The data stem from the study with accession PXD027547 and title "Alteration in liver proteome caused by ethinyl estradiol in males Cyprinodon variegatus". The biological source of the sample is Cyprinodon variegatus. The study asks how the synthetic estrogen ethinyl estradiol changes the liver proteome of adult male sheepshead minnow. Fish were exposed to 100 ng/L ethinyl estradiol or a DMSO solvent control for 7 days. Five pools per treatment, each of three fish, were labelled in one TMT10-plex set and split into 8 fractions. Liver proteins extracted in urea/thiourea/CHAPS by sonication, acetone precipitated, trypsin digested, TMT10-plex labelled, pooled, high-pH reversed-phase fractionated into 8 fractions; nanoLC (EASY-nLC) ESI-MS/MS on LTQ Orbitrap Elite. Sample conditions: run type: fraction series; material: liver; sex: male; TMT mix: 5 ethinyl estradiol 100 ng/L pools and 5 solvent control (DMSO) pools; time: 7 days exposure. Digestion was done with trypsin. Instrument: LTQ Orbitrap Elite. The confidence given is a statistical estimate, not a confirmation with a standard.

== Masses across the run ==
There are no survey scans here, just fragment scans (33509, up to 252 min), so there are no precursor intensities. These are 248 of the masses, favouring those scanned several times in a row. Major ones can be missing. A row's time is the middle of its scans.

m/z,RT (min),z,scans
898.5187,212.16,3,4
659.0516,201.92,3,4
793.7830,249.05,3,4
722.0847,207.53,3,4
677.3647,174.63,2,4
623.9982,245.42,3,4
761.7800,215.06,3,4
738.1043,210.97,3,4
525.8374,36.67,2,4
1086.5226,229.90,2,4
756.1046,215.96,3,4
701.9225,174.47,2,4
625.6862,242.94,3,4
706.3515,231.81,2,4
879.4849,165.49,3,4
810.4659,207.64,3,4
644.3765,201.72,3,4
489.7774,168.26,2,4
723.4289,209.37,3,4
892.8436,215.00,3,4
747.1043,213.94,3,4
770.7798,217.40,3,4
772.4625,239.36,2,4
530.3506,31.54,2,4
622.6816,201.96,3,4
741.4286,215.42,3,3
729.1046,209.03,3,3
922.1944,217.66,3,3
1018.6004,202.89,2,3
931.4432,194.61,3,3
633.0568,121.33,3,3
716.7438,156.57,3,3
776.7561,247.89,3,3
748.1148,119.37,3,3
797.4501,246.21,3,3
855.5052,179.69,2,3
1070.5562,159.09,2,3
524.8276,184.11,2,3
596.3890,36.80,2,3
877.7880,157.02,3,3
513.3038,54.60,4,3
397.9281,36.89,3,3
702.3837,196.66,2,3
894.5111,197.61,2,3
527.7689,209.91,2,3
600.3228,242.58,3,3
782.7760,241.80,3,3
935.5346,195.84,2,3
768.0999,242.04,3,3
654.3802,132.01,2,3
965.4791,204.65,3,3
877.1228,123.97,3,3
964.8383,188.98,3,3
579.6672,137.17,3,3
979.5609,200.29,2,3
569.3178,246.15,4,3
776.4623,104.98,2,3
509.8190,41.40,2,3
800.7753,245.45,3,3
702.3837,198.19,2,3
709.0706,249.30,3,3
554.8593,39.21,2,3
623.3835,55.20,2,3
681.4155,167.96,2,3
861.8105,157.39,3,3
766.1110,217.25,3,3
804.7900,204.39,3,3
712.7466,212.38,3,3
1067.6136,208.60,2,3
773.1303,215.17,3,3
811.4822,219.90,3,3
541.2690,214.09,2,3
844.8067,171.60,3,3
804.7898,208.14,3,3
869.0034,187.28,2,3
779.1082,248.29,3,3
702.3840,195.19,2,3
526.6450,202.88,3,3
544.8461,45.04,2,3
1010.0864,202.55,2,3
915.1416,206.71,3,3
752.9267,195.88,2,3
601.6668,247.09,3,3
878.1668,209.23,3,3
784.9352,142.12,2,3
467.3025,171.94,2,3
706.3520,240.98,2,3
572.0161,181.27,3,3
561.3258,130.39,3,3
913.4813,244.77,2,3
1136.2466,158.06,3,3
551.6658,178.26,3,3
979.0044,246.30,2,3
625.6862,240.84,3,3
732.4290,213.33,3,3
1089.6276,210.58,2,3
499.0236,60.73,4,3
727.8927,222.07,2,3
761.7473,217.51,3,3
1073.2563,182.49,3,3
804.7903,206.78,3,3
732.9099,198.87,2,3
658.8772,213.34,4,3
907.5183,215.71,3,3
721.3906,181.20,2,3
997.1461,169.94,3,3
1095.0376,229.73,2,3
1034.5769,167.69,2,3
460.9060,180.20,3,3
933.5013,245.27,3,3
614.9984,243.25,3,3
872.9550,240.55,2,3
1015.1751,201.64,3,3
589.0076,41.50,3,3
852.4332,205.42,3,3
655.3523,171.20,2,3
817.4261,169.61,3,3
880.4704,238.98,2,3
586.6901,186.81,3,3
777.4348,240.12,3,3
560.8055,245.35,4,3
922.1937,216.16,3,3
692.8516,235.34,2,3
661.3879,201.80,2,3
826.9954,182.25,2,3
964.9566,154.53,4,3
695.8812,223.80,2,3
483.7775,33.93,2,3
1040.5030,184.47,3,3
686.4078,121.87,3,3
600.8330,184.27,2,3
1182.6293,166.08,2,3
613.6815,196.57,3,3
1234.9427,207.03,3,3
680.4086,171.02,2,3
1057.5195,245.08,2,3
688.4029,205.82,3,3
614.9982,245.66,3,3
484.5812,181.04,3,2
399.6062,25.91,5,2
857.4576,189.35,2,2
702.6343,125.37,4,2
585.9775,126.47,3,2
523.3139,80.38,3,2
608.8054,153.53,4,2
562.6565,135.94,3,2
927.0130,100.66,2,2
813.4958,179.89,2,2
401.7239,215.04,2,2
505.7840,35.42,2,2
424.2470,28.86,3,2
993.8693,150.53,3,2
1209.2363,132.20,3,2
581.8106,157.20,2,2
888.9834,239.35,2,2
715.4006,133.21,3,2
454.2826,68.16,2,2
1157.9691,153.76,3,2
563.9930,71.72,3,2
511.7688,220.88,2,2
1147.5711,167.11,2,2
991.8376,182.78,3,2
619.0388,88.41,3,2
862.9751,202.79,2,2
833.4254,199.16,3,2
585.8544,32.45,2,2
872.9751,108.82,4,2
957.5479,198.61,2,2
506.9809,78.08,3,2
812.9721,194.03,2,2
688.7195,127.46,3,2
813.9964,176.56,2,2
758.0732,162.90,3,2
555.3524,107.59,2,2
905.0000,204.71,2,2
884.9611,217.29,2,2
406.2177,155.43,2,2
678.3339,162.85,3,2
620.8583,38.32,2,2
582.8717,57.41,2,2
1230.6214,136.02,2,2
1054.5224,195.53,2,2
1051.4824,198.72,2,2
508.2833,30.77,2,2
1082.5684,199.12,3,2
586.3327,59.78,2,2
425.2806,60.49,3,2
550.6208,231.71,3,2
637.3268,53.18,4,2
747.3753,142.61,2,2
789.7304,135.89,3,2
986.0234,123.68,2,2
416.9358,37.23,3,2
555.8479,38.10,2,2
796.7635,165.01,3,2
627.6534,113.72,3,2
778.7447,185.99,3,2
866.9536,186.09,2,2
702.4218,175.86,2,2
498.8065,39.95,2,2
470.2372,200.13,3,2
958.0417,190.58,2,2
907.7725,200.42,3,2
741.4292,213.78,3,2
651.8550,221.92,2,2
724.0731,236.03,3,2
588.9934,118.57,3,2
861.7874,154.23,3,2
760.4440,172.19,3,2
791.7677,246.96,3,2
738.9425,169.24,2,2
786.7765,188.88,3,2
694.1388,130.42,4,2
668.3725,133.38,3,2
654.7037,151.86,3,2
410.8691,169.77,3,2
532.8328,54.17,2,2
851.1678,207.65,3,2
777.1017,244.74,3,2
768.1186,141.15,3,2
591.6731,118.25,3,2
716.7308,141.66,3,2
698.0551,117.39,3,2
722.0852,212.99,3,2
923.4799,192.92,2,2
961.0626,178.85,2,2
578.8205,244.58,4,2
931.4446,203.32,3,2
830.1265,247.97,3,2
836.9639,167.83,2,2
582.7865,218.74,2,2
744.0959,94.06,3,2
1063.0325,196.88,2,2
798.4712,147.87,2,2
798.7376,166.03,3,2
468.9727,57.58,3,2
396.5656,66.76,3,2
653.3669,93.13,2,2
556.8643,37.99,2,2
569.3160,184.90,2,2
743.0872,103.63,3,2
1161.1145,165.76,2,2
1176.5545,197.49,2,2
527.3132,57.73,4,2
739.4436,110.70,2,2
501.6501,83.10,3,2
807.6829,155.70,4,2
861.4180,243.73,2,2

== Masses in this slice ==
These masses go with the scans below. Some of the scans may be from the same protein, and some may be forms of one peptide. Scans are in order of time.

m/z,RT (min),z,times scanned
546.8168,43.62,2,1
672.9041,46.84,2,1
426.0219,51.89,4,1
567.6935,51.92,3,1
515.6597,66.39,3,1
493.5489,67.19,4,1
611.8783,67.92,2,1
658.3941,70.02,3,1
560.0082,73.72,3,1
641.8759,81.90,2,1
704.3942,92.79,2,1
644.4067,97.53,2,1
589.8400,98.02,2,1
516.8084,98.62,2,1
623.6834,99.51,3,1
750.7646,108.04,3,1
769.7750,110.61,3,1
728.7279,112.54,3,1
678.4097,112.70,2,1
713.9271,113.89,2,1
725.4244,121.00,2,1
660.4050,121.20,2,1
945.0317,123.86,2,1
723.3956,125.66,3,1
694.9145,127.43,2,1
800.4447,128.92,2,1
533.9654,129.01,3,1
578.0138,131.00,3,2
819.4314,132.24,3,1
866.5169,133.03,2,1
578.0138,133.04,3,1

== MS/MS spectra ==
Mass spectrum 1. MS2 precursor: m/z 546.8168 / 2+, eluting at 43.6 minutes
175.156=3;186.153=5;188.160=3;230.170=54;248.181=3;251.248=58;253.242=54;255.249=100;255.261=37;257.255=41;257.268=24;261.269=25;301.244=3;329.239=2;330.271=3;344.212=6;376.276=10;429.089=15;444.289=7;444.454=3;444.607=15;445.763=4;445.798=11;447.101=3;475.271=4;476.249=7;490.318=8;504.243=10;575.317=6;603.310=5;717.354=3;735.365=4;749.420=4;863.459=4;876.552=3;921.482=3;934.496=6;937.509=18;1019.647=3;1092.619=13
Candidate: no reliable match

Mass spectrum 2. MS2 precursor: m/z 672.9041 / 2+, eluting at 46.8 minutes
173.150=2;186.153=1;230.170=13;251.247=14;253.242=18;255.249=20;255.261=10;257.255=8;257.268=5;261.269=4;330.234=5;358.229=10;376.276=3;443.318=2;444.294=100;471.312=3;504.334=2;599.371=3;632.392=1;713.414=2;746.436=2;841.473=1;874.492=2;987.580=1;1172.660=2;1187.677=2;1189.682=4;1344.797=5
Candidate: [+229.1629]-QIQNQQK[+229.1629] (prob. 99%)
Protein: cAMP-dependent protein kinase type I-alpha regulatory subunit (A0A3Q2EGF4)
Marked peaks:
  230.17 whole tag
  330.23 a1
  358.23 b1
  376.28 y1
  443.32 a2
  471.31 b2
  504.33 y2
  599.37 b3
  632.39 y3
  713.41 b4
  746.44 y4
  841.47 b5
  874.49 y5
  987.58 y6
  1344.80 precursor

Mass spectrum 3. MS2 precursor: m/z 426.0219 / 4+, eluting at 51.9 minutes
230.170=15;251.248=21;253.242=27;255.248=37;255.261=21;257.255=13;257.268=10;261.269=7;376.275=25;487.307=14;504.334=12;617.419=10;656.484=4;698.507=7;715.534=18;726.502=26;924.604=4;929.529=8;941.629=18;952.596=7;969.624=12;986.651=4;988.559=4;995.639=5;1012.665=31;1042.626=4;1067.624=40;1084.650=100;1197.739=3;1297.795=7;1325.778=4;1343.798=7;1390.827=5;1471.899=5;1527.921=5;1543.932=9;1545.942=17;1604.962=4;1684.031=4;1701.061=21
Candidate: [+229.1629]-RK[+229.1629]PEDLQK[+229.1629] (prob. 98%)
Protein: Chloride intracellular channel protein (A0A3Q2FUC2)
Marked peaks:
  230.17 whole tag
  376.28 y1
  487.31 y2-NH3
  504.33 y2
  617.42 y3
  715.53 a2
  726.50 b2-NH3
  941.63 a4
  952.60 b4-NH3
  969.62 b4
  1067.62 b5-NH3
  1084.65 b5
  1197.74 b6
  1297.80 y7-H2O
  1701.06 precursor

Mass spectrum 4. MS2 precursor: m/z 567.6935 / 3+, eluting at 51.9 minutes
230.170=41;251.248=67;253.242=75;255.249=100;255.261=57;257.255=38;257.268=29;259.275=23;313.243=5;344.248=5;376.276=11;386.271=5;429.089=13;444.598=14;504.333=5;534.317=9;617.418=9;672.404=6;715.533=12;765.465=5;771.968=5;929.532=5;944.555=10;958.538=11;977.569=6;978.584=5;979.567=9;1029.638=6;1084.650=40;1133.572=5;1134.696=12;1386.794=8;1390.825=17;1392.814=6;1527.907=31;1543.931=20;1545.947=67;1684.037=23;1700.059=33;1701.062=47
Same neutral mass as scan 3, at another charge and at about the same time. Recurring here: scan 3's b5, y1, y2 and y3.
Candidate: [+229.1629]-RK[+229.1629]PEDLQK[+229.1629] (prob. 90%)
Protein: Chloride intracellular channel protein (A0A3Q2FUC2)
Marked peaks:
  230.17 whole tag
  376.28 y1
  386.27 b1
  504.33 y2
  534.32 b5-NH3++
  617.42 y3
  715.53 a2
  958.54 y6
  1084.65 b5
  1701.06 precursor

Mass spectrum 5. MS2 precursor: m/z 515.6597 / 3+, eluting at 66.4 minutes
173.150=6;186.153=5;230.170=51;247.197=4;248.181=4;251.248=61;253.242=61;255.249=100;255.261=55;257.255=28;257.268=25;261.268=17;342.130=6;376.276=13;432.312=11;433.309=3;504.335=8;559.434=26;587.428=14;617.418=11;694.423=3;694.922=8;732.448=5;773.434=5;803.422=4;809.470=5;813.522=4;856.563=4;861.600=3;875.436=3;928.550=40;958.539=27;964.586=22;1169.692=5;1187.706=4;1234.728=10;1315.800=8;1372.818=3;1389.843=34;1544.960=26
Relative to scan 3, this peptide measures about 156.10 Da lighter. Recurring here: that scan's y1, y2 and y3. Shifted by that mass: that scan's b4 to 813.52 (b3 here), b5 to 928.55 (b4 here).
Candidate: [+229.1629]-K[+229.1629]PEDLQK[+229.1629] (prob. 99%)
Protein: Chloride intracellular channel protein (A0A3Q2FUC2)
Marked peaks:
  230.17 whole tag
  342.13 int PED
  376.28 y1
  504.34 y2
  559.43 a1
  587.43 b1
  617.42 y3
  732.45 y4
  813.52 b3
  928.55 b4
  958.54 y6
  1169.69 b6
  1544.96 precursor

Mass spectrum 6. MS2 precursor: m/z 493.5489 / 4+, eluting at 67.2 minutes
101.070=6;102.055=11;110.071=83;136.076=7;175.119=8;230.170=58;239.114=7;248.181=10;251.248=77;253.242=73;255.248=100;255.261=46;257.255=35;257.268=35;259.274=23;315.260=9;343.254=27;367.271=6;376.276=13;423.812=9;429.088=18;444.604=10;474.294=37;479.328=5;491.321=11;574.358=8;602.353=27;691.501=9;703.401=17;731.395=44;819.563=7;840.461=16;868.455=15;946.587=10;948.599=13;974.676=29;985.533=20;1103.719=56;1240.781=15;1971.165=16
Candidate: [+229.1629]-IMQEHEQIK[+229.1629]K[+229.1629] (prob. 99%)
Protein: Eukaryotic translation initiation factor 3 subunit A (EIF3A, A0A3Q2CF84)
Marked peaks:
  101.07 imm Q
  102.06 imm E
  110.07 imm H
  230.17 whole tag
  315.26 a1
  343.25 b1
  367.27 y2++
  376.28 y1
  423.81 y3++
  474.29 b2
  479.33 y4-NH3++
  574.36 a3
  602.35 b3
  703.40 a4
  731.40 b4
  840.46 a5
  868.46 b5
  974.68 y4
  1103.72 y5
  1240.78 y6
  1971.17 precursor

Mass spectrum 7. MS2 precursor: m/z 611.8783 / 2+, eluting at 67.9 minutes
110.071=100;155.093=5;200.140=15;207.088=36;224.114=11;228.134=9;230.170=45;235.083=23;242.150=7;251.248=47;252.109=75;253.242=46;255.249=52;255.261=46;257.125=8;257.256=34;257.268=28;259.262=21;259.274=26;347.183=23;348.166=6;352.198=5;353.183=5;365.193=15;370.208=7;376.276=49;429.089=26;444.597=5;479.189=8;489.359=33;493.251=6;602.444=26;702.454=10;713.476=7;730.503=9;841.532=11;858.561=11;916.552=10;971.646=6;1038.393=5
Candidate: HNIQQLLK[+229.1629] (prob. 95%)
Protein: cAMP-dependent protein kinase type I-alpha regulatory subunit (A0A3Q2EGF4)
Marked peaks:
  110.07 imm H
  200.14 int NI-CO
  224.11 a2
  228.13 int NI
  230.17 whole tag
  235.08 b2-NH3
  242.15 int IQ
  252.11 b2
  257.13 int QQ
  347.18 b3-H2O
  348.17 b3-NH3
  365.19 b3
  370.21 int IQQ
  376.28 y1
  489.36 y2
  493.25 b4
  602.44 y3
  713.48 y4-NH3
  730.50 y4
  841.53 y5-NH3
  858.56 y5
  971.65 y6

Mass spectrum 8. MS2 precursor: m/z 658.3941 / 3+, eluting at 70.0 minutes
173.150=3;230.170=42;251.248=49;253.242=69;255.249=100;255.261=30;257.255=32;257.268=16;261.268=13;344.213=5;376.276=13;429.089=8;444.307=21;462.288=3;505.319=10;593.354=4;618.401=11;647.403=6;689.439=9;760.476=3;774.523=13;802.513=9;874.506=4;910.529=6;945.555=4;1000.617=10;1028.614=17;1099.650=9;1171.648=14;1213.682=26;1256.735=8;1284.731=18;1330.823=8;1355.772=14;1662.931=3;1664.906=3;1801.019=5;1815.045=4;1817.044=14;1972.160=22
Candidate: [+229.1629]-NTK[+229.1629]PEANAALEK[+229.1629] (prob. 99%)
Protein: Chloride intracellular channel protein (A0A3Q2FUC2)
Marked peaks:
  230.17 whole tag
  344.21 b1
  376.28 y1
  505.32 y2
  618.40 y3
  689.44 y4
  760.48 y5
  774.52 a3
  802.51 b3
  945.56 y7
  1000.62 a5
  1028.61 b5
  1099.65 b6
  1171.65 y9
  1213.68 b7
  1256.74 a8
  1284.73 b8
  1355.77 b9

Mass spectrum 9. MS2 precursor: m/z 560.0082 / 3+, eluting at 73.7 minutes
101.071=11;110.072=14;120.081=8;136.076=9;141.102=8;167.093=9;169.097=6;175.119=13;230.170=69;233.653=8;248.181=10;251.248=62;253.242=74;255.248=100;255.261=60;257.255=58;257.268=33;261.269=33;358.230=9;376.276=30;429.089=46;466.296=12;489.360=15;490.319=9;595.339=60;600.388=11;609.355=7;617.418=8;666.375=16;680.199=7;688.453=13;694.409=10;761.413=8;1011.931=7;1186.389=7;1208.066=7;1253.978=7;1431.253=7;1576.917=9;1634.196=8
Candidate: [+229.1629]-VHEVQAPAQLK[+229.1629] (prob. 99%)
Protein: Metadherin a (A0A3Q2DKG9)
Marked peaks:
  101.07 imm Q
  110.07 imm H
  230.17 whole tag
  233.65 b2++
  376.28 y1
  466.30 b2
  489.36 y2
  595.34 b3
  600.39 y3-NH3
  617.42 y3
  688.45 y4
  694.41 b4

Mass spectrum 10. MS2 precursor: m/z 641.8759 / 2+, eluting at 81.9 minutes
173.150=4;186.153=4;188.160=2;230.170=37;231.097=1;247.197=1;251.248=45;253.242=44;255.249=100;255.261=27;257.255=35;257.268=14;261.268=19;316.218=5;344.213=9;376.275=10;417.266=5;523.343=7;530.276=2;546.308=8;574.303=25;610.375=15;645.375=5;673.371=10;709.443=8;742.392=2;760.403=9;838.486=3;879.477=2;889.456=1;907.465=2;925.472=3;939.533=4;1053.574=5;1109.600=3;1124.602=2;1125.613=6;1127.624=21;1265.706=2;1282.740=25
Candidate: [+229.1629]-NTEVSFK[+229.1629] (prob. 99%)
Protein: Cellular retinoic acid-binding protein 1 (A0A3Q2CK43)
Marked peaks:
  230.17 whole tag
  316.22 a1
  344.21 b1
  376.28 y1
  417.27 a2
  523.34 y2
  546.31 a3
  574.30 b3
  610.38 y3
  645.38 a4
  673.37 b4
  709.44 y4
  742.39 b5-H2O
  760.40 b5
  838.49 y5
  879.48 a6
  889.46 b6-H2O
  907.47 b6
  939.53 y6
  1282.74 precursor

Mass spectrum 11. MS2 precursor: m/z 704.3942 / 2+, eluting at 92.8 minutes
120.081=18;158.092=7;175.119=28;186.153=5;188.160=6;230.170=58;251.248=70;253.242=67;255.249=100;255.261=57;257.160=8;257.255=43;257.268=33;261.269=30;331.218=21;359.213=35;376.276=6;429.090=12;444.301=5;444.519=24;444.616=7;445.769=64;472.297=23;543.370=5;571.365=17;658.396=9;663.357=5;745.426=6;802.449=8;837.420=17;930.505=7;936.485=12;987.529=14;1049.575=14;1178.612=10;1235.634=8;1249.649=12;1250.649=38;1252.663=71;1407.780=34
Candidate: [+229.1629]-ELVSSGQGFVR (prob. 99%)
Protein: Metadherin a (A0A3Q2DKG9)
Marked peaks:
  120.08 imm F
  158.09 y1-NH3
  175.12 y1
  230.17 whole tag
  257.16 y2-NH3
  331.22 a1
  359.21 b1
  444.30 a2
  472.30 b2
  543.37 a3
  571.37 b3
  658.40 b4
  663.36 y6
  745.43 b5
  802.45 b6
  837.42 y8
  930.51 b7
  936.49 y9
  987.53 b8
  1049.58 y10
  1407.78 precursor

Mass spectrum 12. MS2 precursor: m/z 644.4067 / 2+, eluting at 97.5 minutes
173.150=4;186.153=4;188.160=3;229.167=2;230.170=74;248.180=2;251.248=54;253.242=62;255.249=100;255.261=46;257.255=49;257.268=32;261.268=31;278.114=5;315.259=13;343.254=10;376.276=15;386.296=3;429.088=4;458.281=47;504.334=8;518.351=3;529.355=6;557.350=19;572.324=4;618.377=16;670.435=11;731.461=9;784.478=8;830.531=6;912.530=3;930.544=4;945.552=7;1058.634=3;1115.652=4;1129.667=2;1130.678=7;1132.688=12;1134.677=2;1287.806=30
Candidate: [+229.1629]-IDVINQK[+229.1629] (prob. 99%)
Protein: Desmoglein-2-like (DSG2, A0A3Q2EIL3)
Marked peaks:
  230.17 whole tag
  315.26 a1
  343.25 b1
  376.28 y1
  458.28 b2
  504.33 y2
  529.36 a3
  557.35 b3
  618.38 y3
  670.44 b4
  731.46 y4
  784.48 b5
  830.53 y5
  912.53 b6
  945.55 y6
  1287.81 precursor

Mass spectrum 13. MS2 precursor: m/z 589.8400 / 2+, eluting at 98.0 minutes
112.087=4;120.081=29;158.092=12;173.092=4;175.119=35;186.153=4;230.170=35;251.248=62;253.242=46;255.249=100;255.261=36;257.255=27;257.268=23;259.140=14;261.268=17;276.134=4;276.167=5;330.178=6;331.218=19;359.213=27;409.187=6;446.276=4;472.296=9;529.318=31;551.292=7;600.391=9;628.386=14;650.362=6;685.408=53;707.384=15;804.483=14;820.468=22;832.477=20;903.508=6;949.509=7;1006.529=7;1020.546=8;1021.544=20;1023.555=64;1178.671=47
Candidate: [+229.1629]-ELGVGFATR (prob. 99%)
Protein: Cellular retinoic acid-binding protein 1 (A0A3Q2CK43)
Marked peaks:
  112.09 imm R-NH3
  120.08 imm F
  158.09 y1-NH3
  175.12 y1
  230.17 whole tag
  259.14 y2-NH3
  276.13 int GFA
  276.17 y2
  330.18 y3-NH3
  331.22 a1
  359.21 b1
  472.30 b2
  529.32 b3
  551.29 y5
  600.39 a4
  628.39 b4
  650.36 y6
  685.41 b5
  707.38 y7
  804.48 a6
  820.47 y8
  832.48 b6
  903.51 b7
  1178.67 precursor

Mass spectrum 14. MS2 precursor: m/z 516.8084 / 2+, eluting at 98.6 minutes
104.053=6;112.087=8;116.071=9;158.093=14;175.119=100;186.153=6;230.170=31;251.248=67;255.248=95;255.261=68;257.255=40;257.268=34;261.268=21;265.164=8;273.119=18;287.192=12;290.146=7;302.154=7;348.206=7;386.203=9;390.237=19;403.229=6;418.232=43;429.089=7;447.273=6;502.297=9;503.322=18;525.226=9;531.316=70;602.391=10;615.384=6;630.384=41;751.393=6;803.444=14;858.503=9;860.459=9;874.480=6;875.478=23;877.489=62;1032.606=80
Candidate: [+229.1629]-GMLVLDR (prob. 99%)
Protein: Si:ch211-201h21.5 (A0A3Q2DLR5)
Marked peaks:
  104.05 imm M
  112.09 imm R-NH3
  158.09 y1-NH3
  175.12 y1
  230.17 whole tag
  273.12 y2-NH3
  287.19 b1
  290.15 y2
  386.20 y3-NH3
  390.24 a2
  403.23 y3
  418.23 b2
  502.30 y4
  503.32 a3
  531.32 b3
  602.39 a4
  615.38 y5
  630.38 b4
  858.50 b6
  1032.61 precursor

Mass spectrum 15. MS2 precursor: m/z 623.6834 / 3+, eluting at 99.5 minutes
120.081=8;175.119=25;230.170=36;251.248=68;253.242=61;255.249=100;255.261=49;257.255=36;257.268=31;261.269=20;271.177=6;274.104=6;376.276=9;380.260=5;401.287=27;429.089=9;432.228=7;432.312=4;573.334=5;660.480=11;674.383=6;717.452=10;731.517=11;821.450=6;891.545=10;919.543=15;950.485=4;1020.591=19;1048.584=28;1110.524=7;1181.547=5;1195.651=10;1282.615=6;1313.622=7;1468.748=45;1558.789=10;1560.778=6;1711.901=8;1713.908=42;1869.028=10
Candidate: [+229.1629]-K[+229.1629]TAC[+57.0215]EFTGDILR (prob. 99%)
Protein: Vacuolar proton pump subunit B (A0A3Q2CKI8)
Marked peaks:
  120.08 imm F
  175.12 y1
  230.17 whole tag
  271.18 y2-NH3
  274.10 int TGD
  380.26 b3++
  401.29 y3
  573.33 y5
  660.48 a2
  674.38 y6
  731.52 a3
  821.45 y7
  891.55 a4
  919.54 b4
  950.49 y8
  1020.59 a5
  1048.58 b5
  1110.52 y9
  1195.65 b6
  1282.62 y11
  1468.75 b9
  1869.03 precursor

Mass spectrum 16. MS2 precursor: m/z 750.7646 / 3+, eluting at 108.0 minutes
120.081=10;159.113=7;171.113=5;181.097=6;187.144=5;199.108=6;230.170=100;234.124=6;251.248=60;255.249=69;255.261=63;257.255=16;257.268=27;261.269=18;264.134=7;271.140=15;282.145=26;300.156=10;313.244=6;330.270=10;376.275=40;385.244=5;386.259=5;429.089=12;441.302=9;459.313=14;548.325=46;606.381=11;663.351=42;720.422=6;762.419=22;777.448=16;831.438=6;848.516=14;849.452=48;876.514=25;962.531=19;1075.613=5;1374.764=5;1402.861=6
Candidate: VGNFTK[+229.1629]PTTIISVDGDK[+229.1629] (prob. 99%)
Protein: Cellular retinoic acid-binding protein 1 (A0A3Q2CK43)
Marked peaks:
  120.08 imm F
  230.17 whole tag
  271.14 b3
  282.15 int PTT-H2O
  300.16 int PTT
  376.28 y1
  548.33 y3
  606.38 int FTK[+229.1629]
  663.35 y4
  720.42 int NFTK[+229.1629]
  762.42 y5
  831.44 y6-H2O
  848.52 a6
  849.45 y6
  876.51 b6
  962.53 y7
  1075.61 y8
  1374.76 y11

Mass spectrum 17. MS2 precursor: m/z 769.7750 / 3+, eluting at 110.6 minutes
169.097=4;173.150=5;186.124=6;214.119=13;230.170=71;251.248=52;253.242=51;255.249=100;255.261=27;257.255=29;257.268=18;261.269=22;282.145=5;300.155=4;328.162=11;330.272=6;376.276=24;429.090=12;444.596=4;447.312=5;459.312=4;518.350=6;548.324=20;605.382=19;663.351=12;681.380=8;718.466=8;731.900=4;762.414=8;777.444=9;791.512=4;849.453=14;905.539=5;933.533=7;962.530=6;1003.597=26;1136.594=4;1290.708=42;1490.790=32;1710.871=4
Candidate: [+229.1629]-FGK[+229.1629]PDATDAEVISAAK[+229.1629] (prob. 99%)
Protein: Mitochondrial potassium channel ATP-binding subunit (A0A3Q2ED84)
Marked peaks:
  230.17 whole tag
  282.15 int AEV-H2O
  300.16 int AEV
  376.28 y1
  447.31 y2
  518.35 y3
  605.38 y4
  681.38 b9++
  718.47 y5
  791.51 b3
  1003.60 b5
  1290.71 b8
  1490.79 b10

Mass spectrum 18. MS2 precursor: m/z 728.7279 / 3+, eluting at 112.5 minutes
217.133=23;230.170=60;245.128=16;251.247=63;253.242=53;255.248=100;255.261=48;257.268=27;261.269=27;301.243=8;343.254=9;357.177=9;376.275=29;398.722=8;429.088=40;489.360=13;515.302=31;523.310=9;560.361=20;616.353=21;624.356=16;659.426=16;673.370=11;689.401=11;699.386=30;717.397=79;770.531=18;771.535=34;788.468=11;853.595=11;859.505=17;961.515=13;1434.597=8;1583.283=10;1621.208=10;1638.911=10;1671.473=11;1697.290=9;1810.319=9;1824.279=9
Candidate: [+229.1629]-VADTTPFATQAEVTM[+15.9949]K[+229.1629] (prob. 90%)
Protein: Carbonyl reductase [NADPH] 1-like (A0A3Q2D9J1)
Marked peaks:
  230.17 whole tag
  301.24 a1
  376.28 y1
  515.30 b3
  523.31 y2
  560.36 y3-CH4SO
  616.35 b4
  624.36 y3
  659.43 y4-CH4SO
  689.40 a5
  699.39 b5-H2O
  717.40 b5
  788.47 y5-CH4SO
  859.51 y6-CH4SO
  961.52 b7

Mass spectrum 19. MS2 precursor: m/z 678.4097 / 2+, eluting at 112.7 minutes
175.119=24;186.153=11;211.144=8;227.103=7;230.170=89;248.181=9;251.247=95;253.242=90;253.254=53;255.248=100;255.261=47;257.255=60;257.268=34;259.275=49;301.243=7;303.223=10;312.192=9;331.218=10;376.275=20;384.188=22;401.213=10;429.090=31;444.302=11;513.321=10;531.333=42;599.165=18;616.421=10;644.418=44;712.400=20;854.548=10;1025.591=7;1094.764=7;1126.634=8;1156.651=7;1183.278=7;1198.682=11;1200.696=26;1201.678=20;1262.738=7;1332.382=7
Candidate: [+229.1629]-TLSIPITPER (prob. 99%)
Protein: Eukaryotic translation initiation factor 3 subunit A (EIF3A, A0A3Q2CF84)
Marked peaks:
  175.12 y1
  230.17 whole tag
  303.22 a1
  312.19 int PIT
  331.22 b1
  384.19 y3-NH3
  401.21 y3
  444.30 b2
  513.32 b3-H2O
  531.33 b3
  616.42 a4
  644.42 b4
  712.40 y6
  854.55 b6
  1025.59 y9

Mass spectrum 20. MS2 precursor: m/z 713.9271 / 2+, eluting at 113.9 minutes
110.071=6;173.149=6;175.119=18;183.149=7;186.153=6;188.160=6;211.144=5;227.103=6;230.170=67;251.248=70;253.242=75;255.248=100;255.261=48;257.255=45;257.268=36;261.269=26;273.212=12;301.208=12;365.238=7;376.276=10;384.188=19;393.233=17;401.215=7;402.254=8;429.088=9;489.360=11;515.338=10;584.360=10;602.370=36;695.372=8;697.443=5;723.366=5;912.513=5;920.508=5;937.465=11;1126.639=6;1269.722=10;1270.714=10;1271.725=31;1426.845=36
Against scan 19, this peptide measures about 71.03 Da heavier. The peaks in common include that scan's y1 and y3. Shifted by that mass: scan 19's b1 to 402.25 (b2 here), b2 to 515.34 (b3 here), b3 to 602.37 (b4 here).
Candidate: [+229.1629]-ATLSIPITPER (prob. 99%)
Protein: Eukaryotic translation initiation factor 3 subunit A (EIF3A, A0A3Q2CF84)
Marked peaks:
  175.12 y1
  230.17 whole tag
  273.21 a1
  301.21 b1
  384.19 y3-NH3
  401.22 y3
  402.25 b2
  515.34 b3
  584.36 b4-H2O
  602.37 b4
  695.37 y6-NH3
  697.44 b5-H2O
  912.51 y8
  1126.64 y10
  1426.85 precursor

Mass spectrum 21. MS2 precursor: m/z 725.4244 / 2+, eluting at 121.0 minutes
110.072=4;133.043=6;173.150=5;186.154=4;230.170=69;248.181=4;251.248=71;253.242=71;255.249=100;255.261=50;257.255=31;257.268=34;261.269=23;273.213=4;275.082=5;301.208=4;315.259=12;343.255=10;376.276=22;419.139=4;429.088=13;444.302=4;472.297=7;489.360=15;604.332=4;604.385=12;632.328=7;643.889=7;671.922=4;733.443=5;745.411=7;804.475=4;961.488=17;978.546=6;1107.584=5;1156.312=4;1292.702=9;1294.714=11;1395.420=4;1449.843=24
Candidate: [+229.1629]-IEC[+57.0215]LTDIK[+229.1629] (prob. 99%)
Protein: phosphatidate phosphatase (A0A3Q2GIC8)
Marked peaks:
  133.04 imm C(cam)
  230.17 whole tag
  315.26 a1
  343.26 b1
  376.28 y1
  444.30 a2
  472.30 b2
  489.36 y2
  604.33 a3
  604.39 y3
  632.33 b3
  745.41 b4
  961.49 b6
  978.55 y6
  1107.58 y7
  1449.84 precursor

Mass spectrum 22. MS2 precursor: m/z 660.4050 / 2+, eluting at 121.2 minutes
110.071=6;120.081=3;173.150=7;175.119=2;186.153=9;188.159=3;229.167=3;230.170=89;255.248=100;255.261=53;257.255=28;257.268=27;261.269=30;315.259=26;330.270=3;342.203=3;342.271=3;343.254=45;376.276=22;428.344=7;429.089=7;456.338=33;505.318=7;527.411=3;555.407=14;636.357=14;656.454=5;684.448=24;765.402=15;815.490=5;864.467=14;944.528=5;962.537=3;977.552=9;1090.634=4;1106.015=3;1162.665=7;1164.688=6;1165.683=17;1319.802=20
Candidate: [+229.1629]-LLVEMEK[+229.1629] (prob. 99%)
Protein: creatine kinase (CKB, A0A3Q2DAT8)
Marked peaks:
  230.17 whole tag
  315.26 a1
  342.20 int LVE
  343.25 b1
  376.28 y1
  428.34 a2
  456.34 b2
  505.32 y2
  527.41 a3
  555.41 b3
  636.36 y3
  656.45 a4
  684.45 b4
  765.40 y4
  815.49 b5
  864.47 y5
  944.53 b6
  977.55 y6
  1319.80 precursor

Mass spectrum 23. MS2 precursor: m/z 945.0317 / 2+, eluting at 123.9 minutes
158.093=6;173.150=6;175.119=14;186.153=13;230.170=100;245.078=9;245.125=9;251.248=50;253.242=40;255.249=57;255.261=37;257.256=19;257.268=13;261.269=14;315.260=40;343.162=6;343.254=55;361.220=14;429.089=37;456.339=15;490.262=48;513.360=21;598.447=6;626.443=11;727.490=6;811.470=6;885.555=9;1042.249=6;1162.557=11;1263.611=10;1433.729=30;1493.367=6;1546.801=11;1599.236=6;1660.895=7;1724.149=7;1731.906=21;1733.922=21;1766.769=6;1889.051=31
Candidate: [+229.1629]-LIGLTGTTAQVDEVSR (prob. 99%)
Protein: Synthesis of cytochrome C oxidase 1 (A0A3Q2DPP4)
Marked peaks:
  158.09 y1-NH3
  175.12 y1
  230.17 whole tag
  245.13 y2-NH3
  315.26 a1
  343.16 int QVD
  343.25 b1
  361.22 y3
  456.34 b2
  490.26 y4
  513.36 b3
  598.45 a4
  626.44 b4
  727.49 b5
  885.56 b7
  1162.56 y11
  1263.61 y12
  1433.73 y14
  1546.80 y15
  1889.05 precursor

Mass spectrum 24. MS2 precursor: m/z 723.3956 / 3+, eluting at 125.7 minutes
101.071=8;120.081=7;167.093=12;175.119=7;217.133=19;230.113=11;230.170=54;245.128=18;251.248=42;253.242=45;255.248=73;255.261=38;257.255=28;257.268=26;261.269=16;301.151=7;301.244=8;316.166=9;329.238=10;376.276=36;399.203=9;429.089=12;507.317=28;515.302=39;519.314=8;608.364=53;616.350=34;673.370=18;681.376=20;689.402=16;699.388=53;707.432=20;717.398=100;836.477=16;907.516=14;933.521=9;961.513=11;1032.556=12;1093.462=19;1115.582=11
Compared with scan 18, the neutral mass is about 16.00 Da lighter. The peaks in common include scan 18's b3, b4, b5, b7 and y1. Moved by the same mass: that scan's y2 to 507.32, y3 to 608.36.
Candidate: [+229.1629]-VADTTPFATQAEVTMK[+229.1629] (prob. 99%)
Protein: Carbonyl reductase [NADPH] 1-like (A0A3Q2D9J1)
Marked peaks:
  101.07 imm Q
  120.08 imm F
  217.13 int PF-CO
  230.11 int TQ
  230.17 whole tag
  245.13 int PF
  301.15 int ATQ
  301.24 a1
  316.17 int PFA
  329.24 b1
  376.28 y1
  507.32 y2
  515.30 b3
  608.36 y3
  616.35 b4
  689.40 a5
  699.39 b5-H2O
  707.43 y4
  717.40 b5
  836.48 y5
  907.52 y6
  933.52 a7
  961.51 b7
  1032.56 b8

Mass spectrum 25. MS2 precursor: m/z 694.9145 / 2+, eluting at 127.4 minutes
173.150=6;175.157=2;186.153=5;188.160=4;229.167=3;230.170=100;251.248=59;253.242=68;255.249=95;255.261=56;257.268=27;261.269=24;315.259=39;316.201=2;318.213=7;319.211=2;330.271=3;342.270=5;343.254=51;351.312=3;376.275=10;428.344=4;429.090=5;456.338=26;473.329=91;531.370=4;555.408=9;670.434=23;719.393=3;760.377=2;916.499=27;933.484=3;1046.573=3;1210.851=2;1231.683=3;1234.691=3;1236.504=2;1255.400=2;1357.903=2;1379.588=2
Candidate: [+229.1629]-LLVDMDPK[+229.1629] (prob. 99%)
Protein: Mitochondrial enolase superfamily member 1 (A0A3Q2FF81)
Marked peaks:
  230.17 whole tag
  315.26 a1
  343.25 b1
  376.28 y1
  428.34 a2
  456.34 b2
  473.33 y2
  555.41 b3
  670.43 b4
  719.39 y4
  916.50 b6
  933.48 y6
  1046.57 y7

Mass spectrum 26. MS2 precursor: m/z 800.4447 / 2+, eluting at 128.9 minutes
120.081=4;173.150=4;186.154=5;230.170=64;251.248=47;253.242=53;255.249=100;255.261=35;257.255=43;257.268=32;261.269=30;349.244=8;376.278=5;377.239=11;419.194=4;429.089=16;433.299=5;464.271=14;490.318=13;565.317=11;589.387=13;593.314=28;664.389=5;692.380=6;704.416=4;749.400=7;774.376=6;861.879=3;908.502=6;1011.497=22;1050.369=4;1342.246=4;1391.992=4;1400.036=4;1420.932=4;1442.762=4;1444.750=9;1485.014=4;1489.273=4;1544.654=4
Candidate: [+229.1629]-FSEVGFDVGGK[+229.1629] (prob. 99%)
Protein: Desmoglein-2-like (DSG2, A0A3Q2EIL3)
Marked peaks:
  120.08 imm F
  230.17 whole tag
  349.24 a1
  376.28 y1
  377.24 b1
  419.19 int VGFD
  433.30 y2
  464.27 b2
  490.32 y3
  565.32 a3
  589.39 y4
  593.31 b3
  664.39 a4
  692.38 b4
  704.42 y5
  749.40 b5
  908.50 y7
  1011.50 b7

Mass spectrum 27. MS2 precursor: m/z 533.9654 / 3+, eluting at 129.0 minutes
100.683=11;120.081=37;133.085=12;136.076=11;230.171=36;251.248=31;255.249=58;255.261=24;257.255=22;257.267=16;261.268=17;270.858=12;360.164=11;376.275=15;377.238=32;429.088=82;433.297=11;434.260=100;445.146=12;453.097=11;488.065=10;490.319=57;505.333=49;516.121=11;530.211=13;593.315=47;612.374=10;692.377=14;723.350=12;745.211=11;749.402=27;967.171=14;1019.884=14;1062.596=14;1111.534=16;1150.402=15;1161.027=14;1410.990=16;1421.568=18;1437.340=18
The same neutral mass as scan 26, in a different charge state and at about the same time. The peaks in common include scan 26's b1, b3, b4, b5, y1, y2 and y3.
Candidate: [+229.1629]-FSEVGFDVGGK[+229.1629] (prob. 99%)
Protein: Desmoglein-2-like (DSG2, A0A3Q2EIL3)
Marked peaks:
  120.08 imm F
  230.17 whole tag
  376.28 y1
  377.24 b1
  433.30 y2
  490.32 y3
  593.32 b3
  692.38 b4
  749.40 b5

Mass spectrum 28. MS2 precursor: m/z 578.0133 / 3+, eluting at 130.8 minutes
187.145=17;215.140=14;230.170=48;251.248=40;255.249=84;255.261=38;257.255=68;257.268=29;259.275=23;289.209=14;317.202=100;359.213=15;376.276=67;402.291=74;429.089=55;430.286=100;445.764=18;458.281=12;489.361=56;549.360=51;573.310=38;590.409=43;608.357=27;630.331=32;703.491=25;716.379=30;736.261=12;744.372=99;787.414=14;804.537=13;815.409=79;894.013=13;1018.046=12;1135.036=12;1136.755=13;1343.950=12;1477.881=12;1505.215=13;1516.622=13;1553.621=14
Candidate: [+229.1629]-EVN[+0.9840]GNALTLTLK[+229.1629] (prob. 99%)
Protein: Cellular retinoic acid-binding protein 1 (A0A3Q2CK43)
Marked peaks:
  230.17 whole tag
  359.21 b1
  376.28 y1
  430.29 a2
  458.28 b2
  489.36 y2
  573.31 b3
  590.41 y3
  630.33 b4
  703.49 y4
  716.38 a5
  744.37 b5
  787.41 a6
  804.54 y5
  815.41 b6

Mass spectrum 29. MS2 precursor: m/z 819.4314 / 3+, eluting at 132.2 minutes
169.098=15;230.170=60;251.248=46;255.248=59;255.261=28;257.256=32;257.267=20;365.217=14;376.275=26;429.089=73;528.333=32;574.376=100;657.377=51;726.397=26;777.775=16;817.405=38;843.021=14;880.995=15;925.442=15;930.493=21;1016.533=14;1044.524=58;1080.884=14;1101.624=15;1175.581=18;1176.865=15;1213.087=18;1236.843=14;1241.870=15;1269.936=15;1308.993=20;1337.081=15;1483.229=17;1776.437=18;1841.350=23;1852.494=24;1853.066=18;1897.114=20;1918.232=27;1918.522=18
Candidate: [+229.1629]-AQVEC[+57.0215]LNMPPPAVMDPTK[+229.1629] (prob. 90%)
Protein: Uncharacterized protein (A0A3Q2EF52)
Marked peaks:
  230.17 whole tag
  365.22 int PPAV
  376.28 y1
  528.33 b3
  574.38 y3
  657.38 b4
  817.41 b5
  930.49 b6
  1016.53 a7
  1044.52 b7
  1175.58 b8

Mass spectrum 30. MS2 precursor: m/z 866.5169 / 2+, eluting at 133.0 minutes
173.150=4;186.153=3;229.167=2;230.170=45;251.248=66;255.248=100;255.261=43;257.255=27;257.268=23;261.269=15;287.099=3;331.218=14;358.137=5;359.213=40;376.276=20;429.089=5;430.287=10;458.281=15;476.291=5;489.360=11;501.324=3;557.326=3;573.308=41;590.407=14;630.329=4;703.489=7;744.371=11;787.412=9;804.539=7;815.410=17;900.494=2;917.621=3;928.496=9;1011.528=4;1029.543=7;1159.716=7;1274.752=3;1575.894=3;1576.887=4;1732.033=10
Same neutral mass as scan 28, at another charge, but 2 min later. Shared peaks include that scan's b4, b5, b6, y1, y2, y3, y4 and y5.
Candidate: [+229.1629]-EVN[+0.9840]GNALTLTLK[+229.1629] (prob. 99%)
Protein: Cellular retinoic acid-binding protein 1 (A0A3Q2CK43)
Marked peaks:
  230.17 whole tag
  287.10 int N[+0.9840]GN
  331.22 a1
  358.14 int N[+0.9840]GNA
  359.21 b1
  376.28 y1
  430.29 a2
  458.28 b2
  489.36 y2
  573.31 b3
  590.41 y3
  630.33 b4
  703.49 y4
  744.37 b5
  787.41 a6
  804.54 y5
  815.41 b6
  900.49 a7
  917.62 y6
  928.50 b7
  1011.53 b8-H2O
  1029.54 b8
  1159.72 y9
  1274.75 y10
  1732.03 precursor

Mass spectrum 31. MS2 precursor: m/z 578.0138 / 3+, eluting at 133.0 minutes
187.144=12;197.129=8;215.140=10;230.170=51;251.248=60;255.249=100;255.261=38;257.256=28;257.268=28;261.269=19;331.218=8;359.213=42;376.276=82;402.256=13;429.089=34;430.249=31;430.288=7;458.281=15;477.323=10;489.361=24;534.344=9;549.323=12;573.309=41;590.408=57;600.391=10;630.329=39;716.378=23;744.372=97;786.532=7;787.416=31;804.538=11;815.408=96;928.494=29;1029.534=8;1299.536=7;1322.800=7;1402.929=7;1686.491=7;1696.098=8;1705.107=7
Same neutral mass as scan 30, at another charge and at about the same time. Recurring here: scan 30's b5, b6, b7, b8, y1, y2, y3 and y5.
Candidate: [+229.1629]-EVN[+0.9840]GNALTLTLK[+229.1629] (prob. 99%)
Protein: Cellular retinoic acid-binding protein 1 (A0A3Q2CK43)
Marked peaks:
  187.14 int LT-CO
  197.13 int LT-H2O
  215.14 int LT
  230.17 whole tag
  331.22 a1
  359.21 b1
  376.28 y1
  430.29 a2
  458.28 b2
  489.36 y2
  573.31 b3
  590.41 y3
  630.33 b4
  716.38 a5
  744.37 b5
  786.53 y5-H2O
  787.42 a6
  804.54 y5
  815.41 b6
  928.49 b7
  1029.53 b8

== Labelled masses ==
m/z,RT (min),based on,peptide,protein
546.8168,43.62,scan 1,not assigned,-
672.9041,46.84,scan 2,[+229.1629]-QIQNQQK[+229.1629],cAMP-dependent protein kinase type I-alpha regulatory subunit (A0A3Q2EGF4)
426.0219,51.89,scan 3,[+229.1629]-RK[+229.1629]PEDLQK[+229.1629],Chloride intracellular channel protein (A0A3Q2FUC2)
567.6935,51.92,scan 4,[+229.1629]-RK[+229.1629]PEDLQK[+229.1629],Chloride intracellular channel protein (A0A3Q2FUC2)
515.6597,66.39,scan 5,[+229.1629]-K[+229.1629]PEDLQK[+229.1629],Chloride intracellular channel protein (A0A3Q2FUC2)
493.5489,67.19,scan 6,[+229.1629]-IMQEHEQIK[+229.1629]K[+229.1629],EIF3A
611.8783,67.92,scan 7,HNIQQLLK[+229.1629],cAMP-dependent protein kinase type I-alpha regulatory subunit (A0A3Q2EGF4)
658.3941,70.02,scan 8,[+229.1629]-NTK[+229.1629]PEANAALEK[+229.1629],Chloride intracellular channel protein (A0A3Q2FUC2)
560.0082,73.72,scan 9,[+229.1629]-VHEVQAPAQLK[+229.1629],Metadherin a (A0A3Q2DKG9)
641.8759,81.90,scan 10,[+229.1629]-NTEVSFK[+229.1629],Cellular retinoic acid-binding protein 1 (A0A3Q2CK43)
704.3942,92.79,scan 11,[+229.1629]-ELVSSGQGFVR,Metadherin a (A0A3Q2DKG9)
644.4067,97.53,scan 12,[+229.1629]-IDVINQK[+229.1629],DSG2
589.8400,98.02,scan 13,[+229.1629]-ELGVGFATR,Cellular retinoic acid-binding protein 1 (A0A3Q2CK43)
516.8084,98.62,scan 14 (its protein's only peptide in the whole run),[+229.1629]-GMLVLDR,Si:ch211-201h21.5 (A0A3Q2DLR5) (rests on one peptide)
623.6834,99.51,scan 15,[+229.1629]-K[+229.1629]TAC[+57.0215]EFTGDILR,Vacuolar proton pump subunit B (A0A3Q2CKI8)
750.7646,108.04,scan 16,VGNFTK[+229.1629]PTTIISVDGDK[+229.1629],Cellular retinoic acid-binding protein 1 (A0A3Q2CK43)
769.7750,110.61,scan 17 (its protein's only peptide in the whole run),[+229.1629]-FGK[+229.1629]PDATDAEVISAAK[+229.1629],Mitochondrial potassium channel ATP-binding subunit (A0A3Q2ED84) (rests on one peptide)
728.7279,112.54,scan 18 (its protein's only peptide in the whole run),[+229.1629]-VADTTPFATQAEVTM[+15.9949]K[+229.1629],Carbonyl reductase [NADPH] 1-like (A0A3Q2D9J1) (rests on one peptide)
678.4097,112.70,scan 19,[+229.1629]-TLSIPITPER,EIF3A
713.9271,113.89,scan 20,[+229.1629]-ATLSIPITPER,EIF3A
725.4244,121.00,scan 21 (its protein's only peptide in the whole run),[+229.1629]-IEC[+57.0215]LTDIK[+229.1629],phosphatidate phosphatase (A0A3Q2GIC8) (rests on one peptide)
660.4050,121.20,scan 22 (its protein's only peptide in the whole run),[+229.1629]-LLVEMEK[+229.1629],CKB (rests on one peptide)
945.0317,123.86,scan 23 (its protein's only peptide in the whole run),[+229.1629]-LIGLTGTTAQVDEVSR,Synthesis of cytochrome C oxidase 1 (A0A3Q2DPP4) (rests on one peptide)
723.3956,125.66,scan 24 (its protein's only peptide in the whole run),[+229.1629]-VADTTPFATQAEVTMK[+229.1629],Carbonyl reductase [NADPH] 1-like (A0A3Q2D9J1) (rests on one peptide)
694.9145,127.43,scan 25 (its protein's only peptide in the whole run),[+229.1629]-LLVDMDPK[+229.1629],Mitochondrial enolase superfamily member 1 (A0A3Q2FF81) (rests on one peptide)
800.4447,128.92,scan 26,[+229.1629]-FSEVGFDVGGK[+229.1629],DSG2
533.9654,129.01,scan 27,[+229.1629]-FSEVGFDVGGK[+229.1629],DSG2
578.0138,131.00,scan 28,[+229.1629]-EVN[+0.9840]GNALTLTLK[+229.1629],Cellular retinoic acid-binding protein 1 (A0A3Q2CK43)
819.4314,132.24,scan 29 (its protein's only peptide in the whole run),[+229.1629]-AQVEC[+57.0215]LNMPPPAVMDPTK[+229.1629],Uncharacterized protein (A0A3Q2EF52) (rests on one peptide)
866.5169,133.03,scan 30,[+229.1629]-EVN[+0.9840]GNALTLTLK[+229.1629],Cellular retinoic acid-binding protein 1 (A0A3Q2CK43)
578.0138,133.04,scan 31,[+229.1629]-EVN[+0.9840]GNALTLTLK[+229.1629],Cellular retinoic acid-binding protein 1 (A0A3Q2CK43)

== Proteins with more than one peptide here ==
- Scans 2 and 7: 2 peptides of cAMP-dependent protein kinase type I-alpha regulatory subunit (A0A3Q2EGF4). These scans cover residues 24-31 and 63-69 of its 380 residues.
- Scans 3, 4, 5 and 8: 3 peptides of Chloride intracellular channel protein (A0A3Q2FUC2). These scans cover residues 227-234 and 297-308 of its 419 residues.
- Scans 6, 19 and 20: 3 peptides of Eukaryotic translation initiation factor 3 subunit A (EIF3A, A0A3Q2CF84). These scans cover residues 325-335 and 620-629 of its 1201 residues.
- Scans 9 and 11: 2 peptides of Metadherin a (A0A3Q2DKG9). These scans cover residues 22-32 and 155-165 of its 499 residues.
- Scans 10, 13, 16, 28, 30 and 31: 4 peptides of Cellular retinoic acid-binding protein 1 (A0A3Q2CK43). These scans cover residues 68-76, 78-94, 105-111 and 153-164 of its 178 residues.
- Scans 12, 26 and 27: 2 peptides of Desmoglein-2-like (DSG2, A0A3Q2EIL3). These scans cover residues 361-367 and 1030-1040 of its 1093 residues.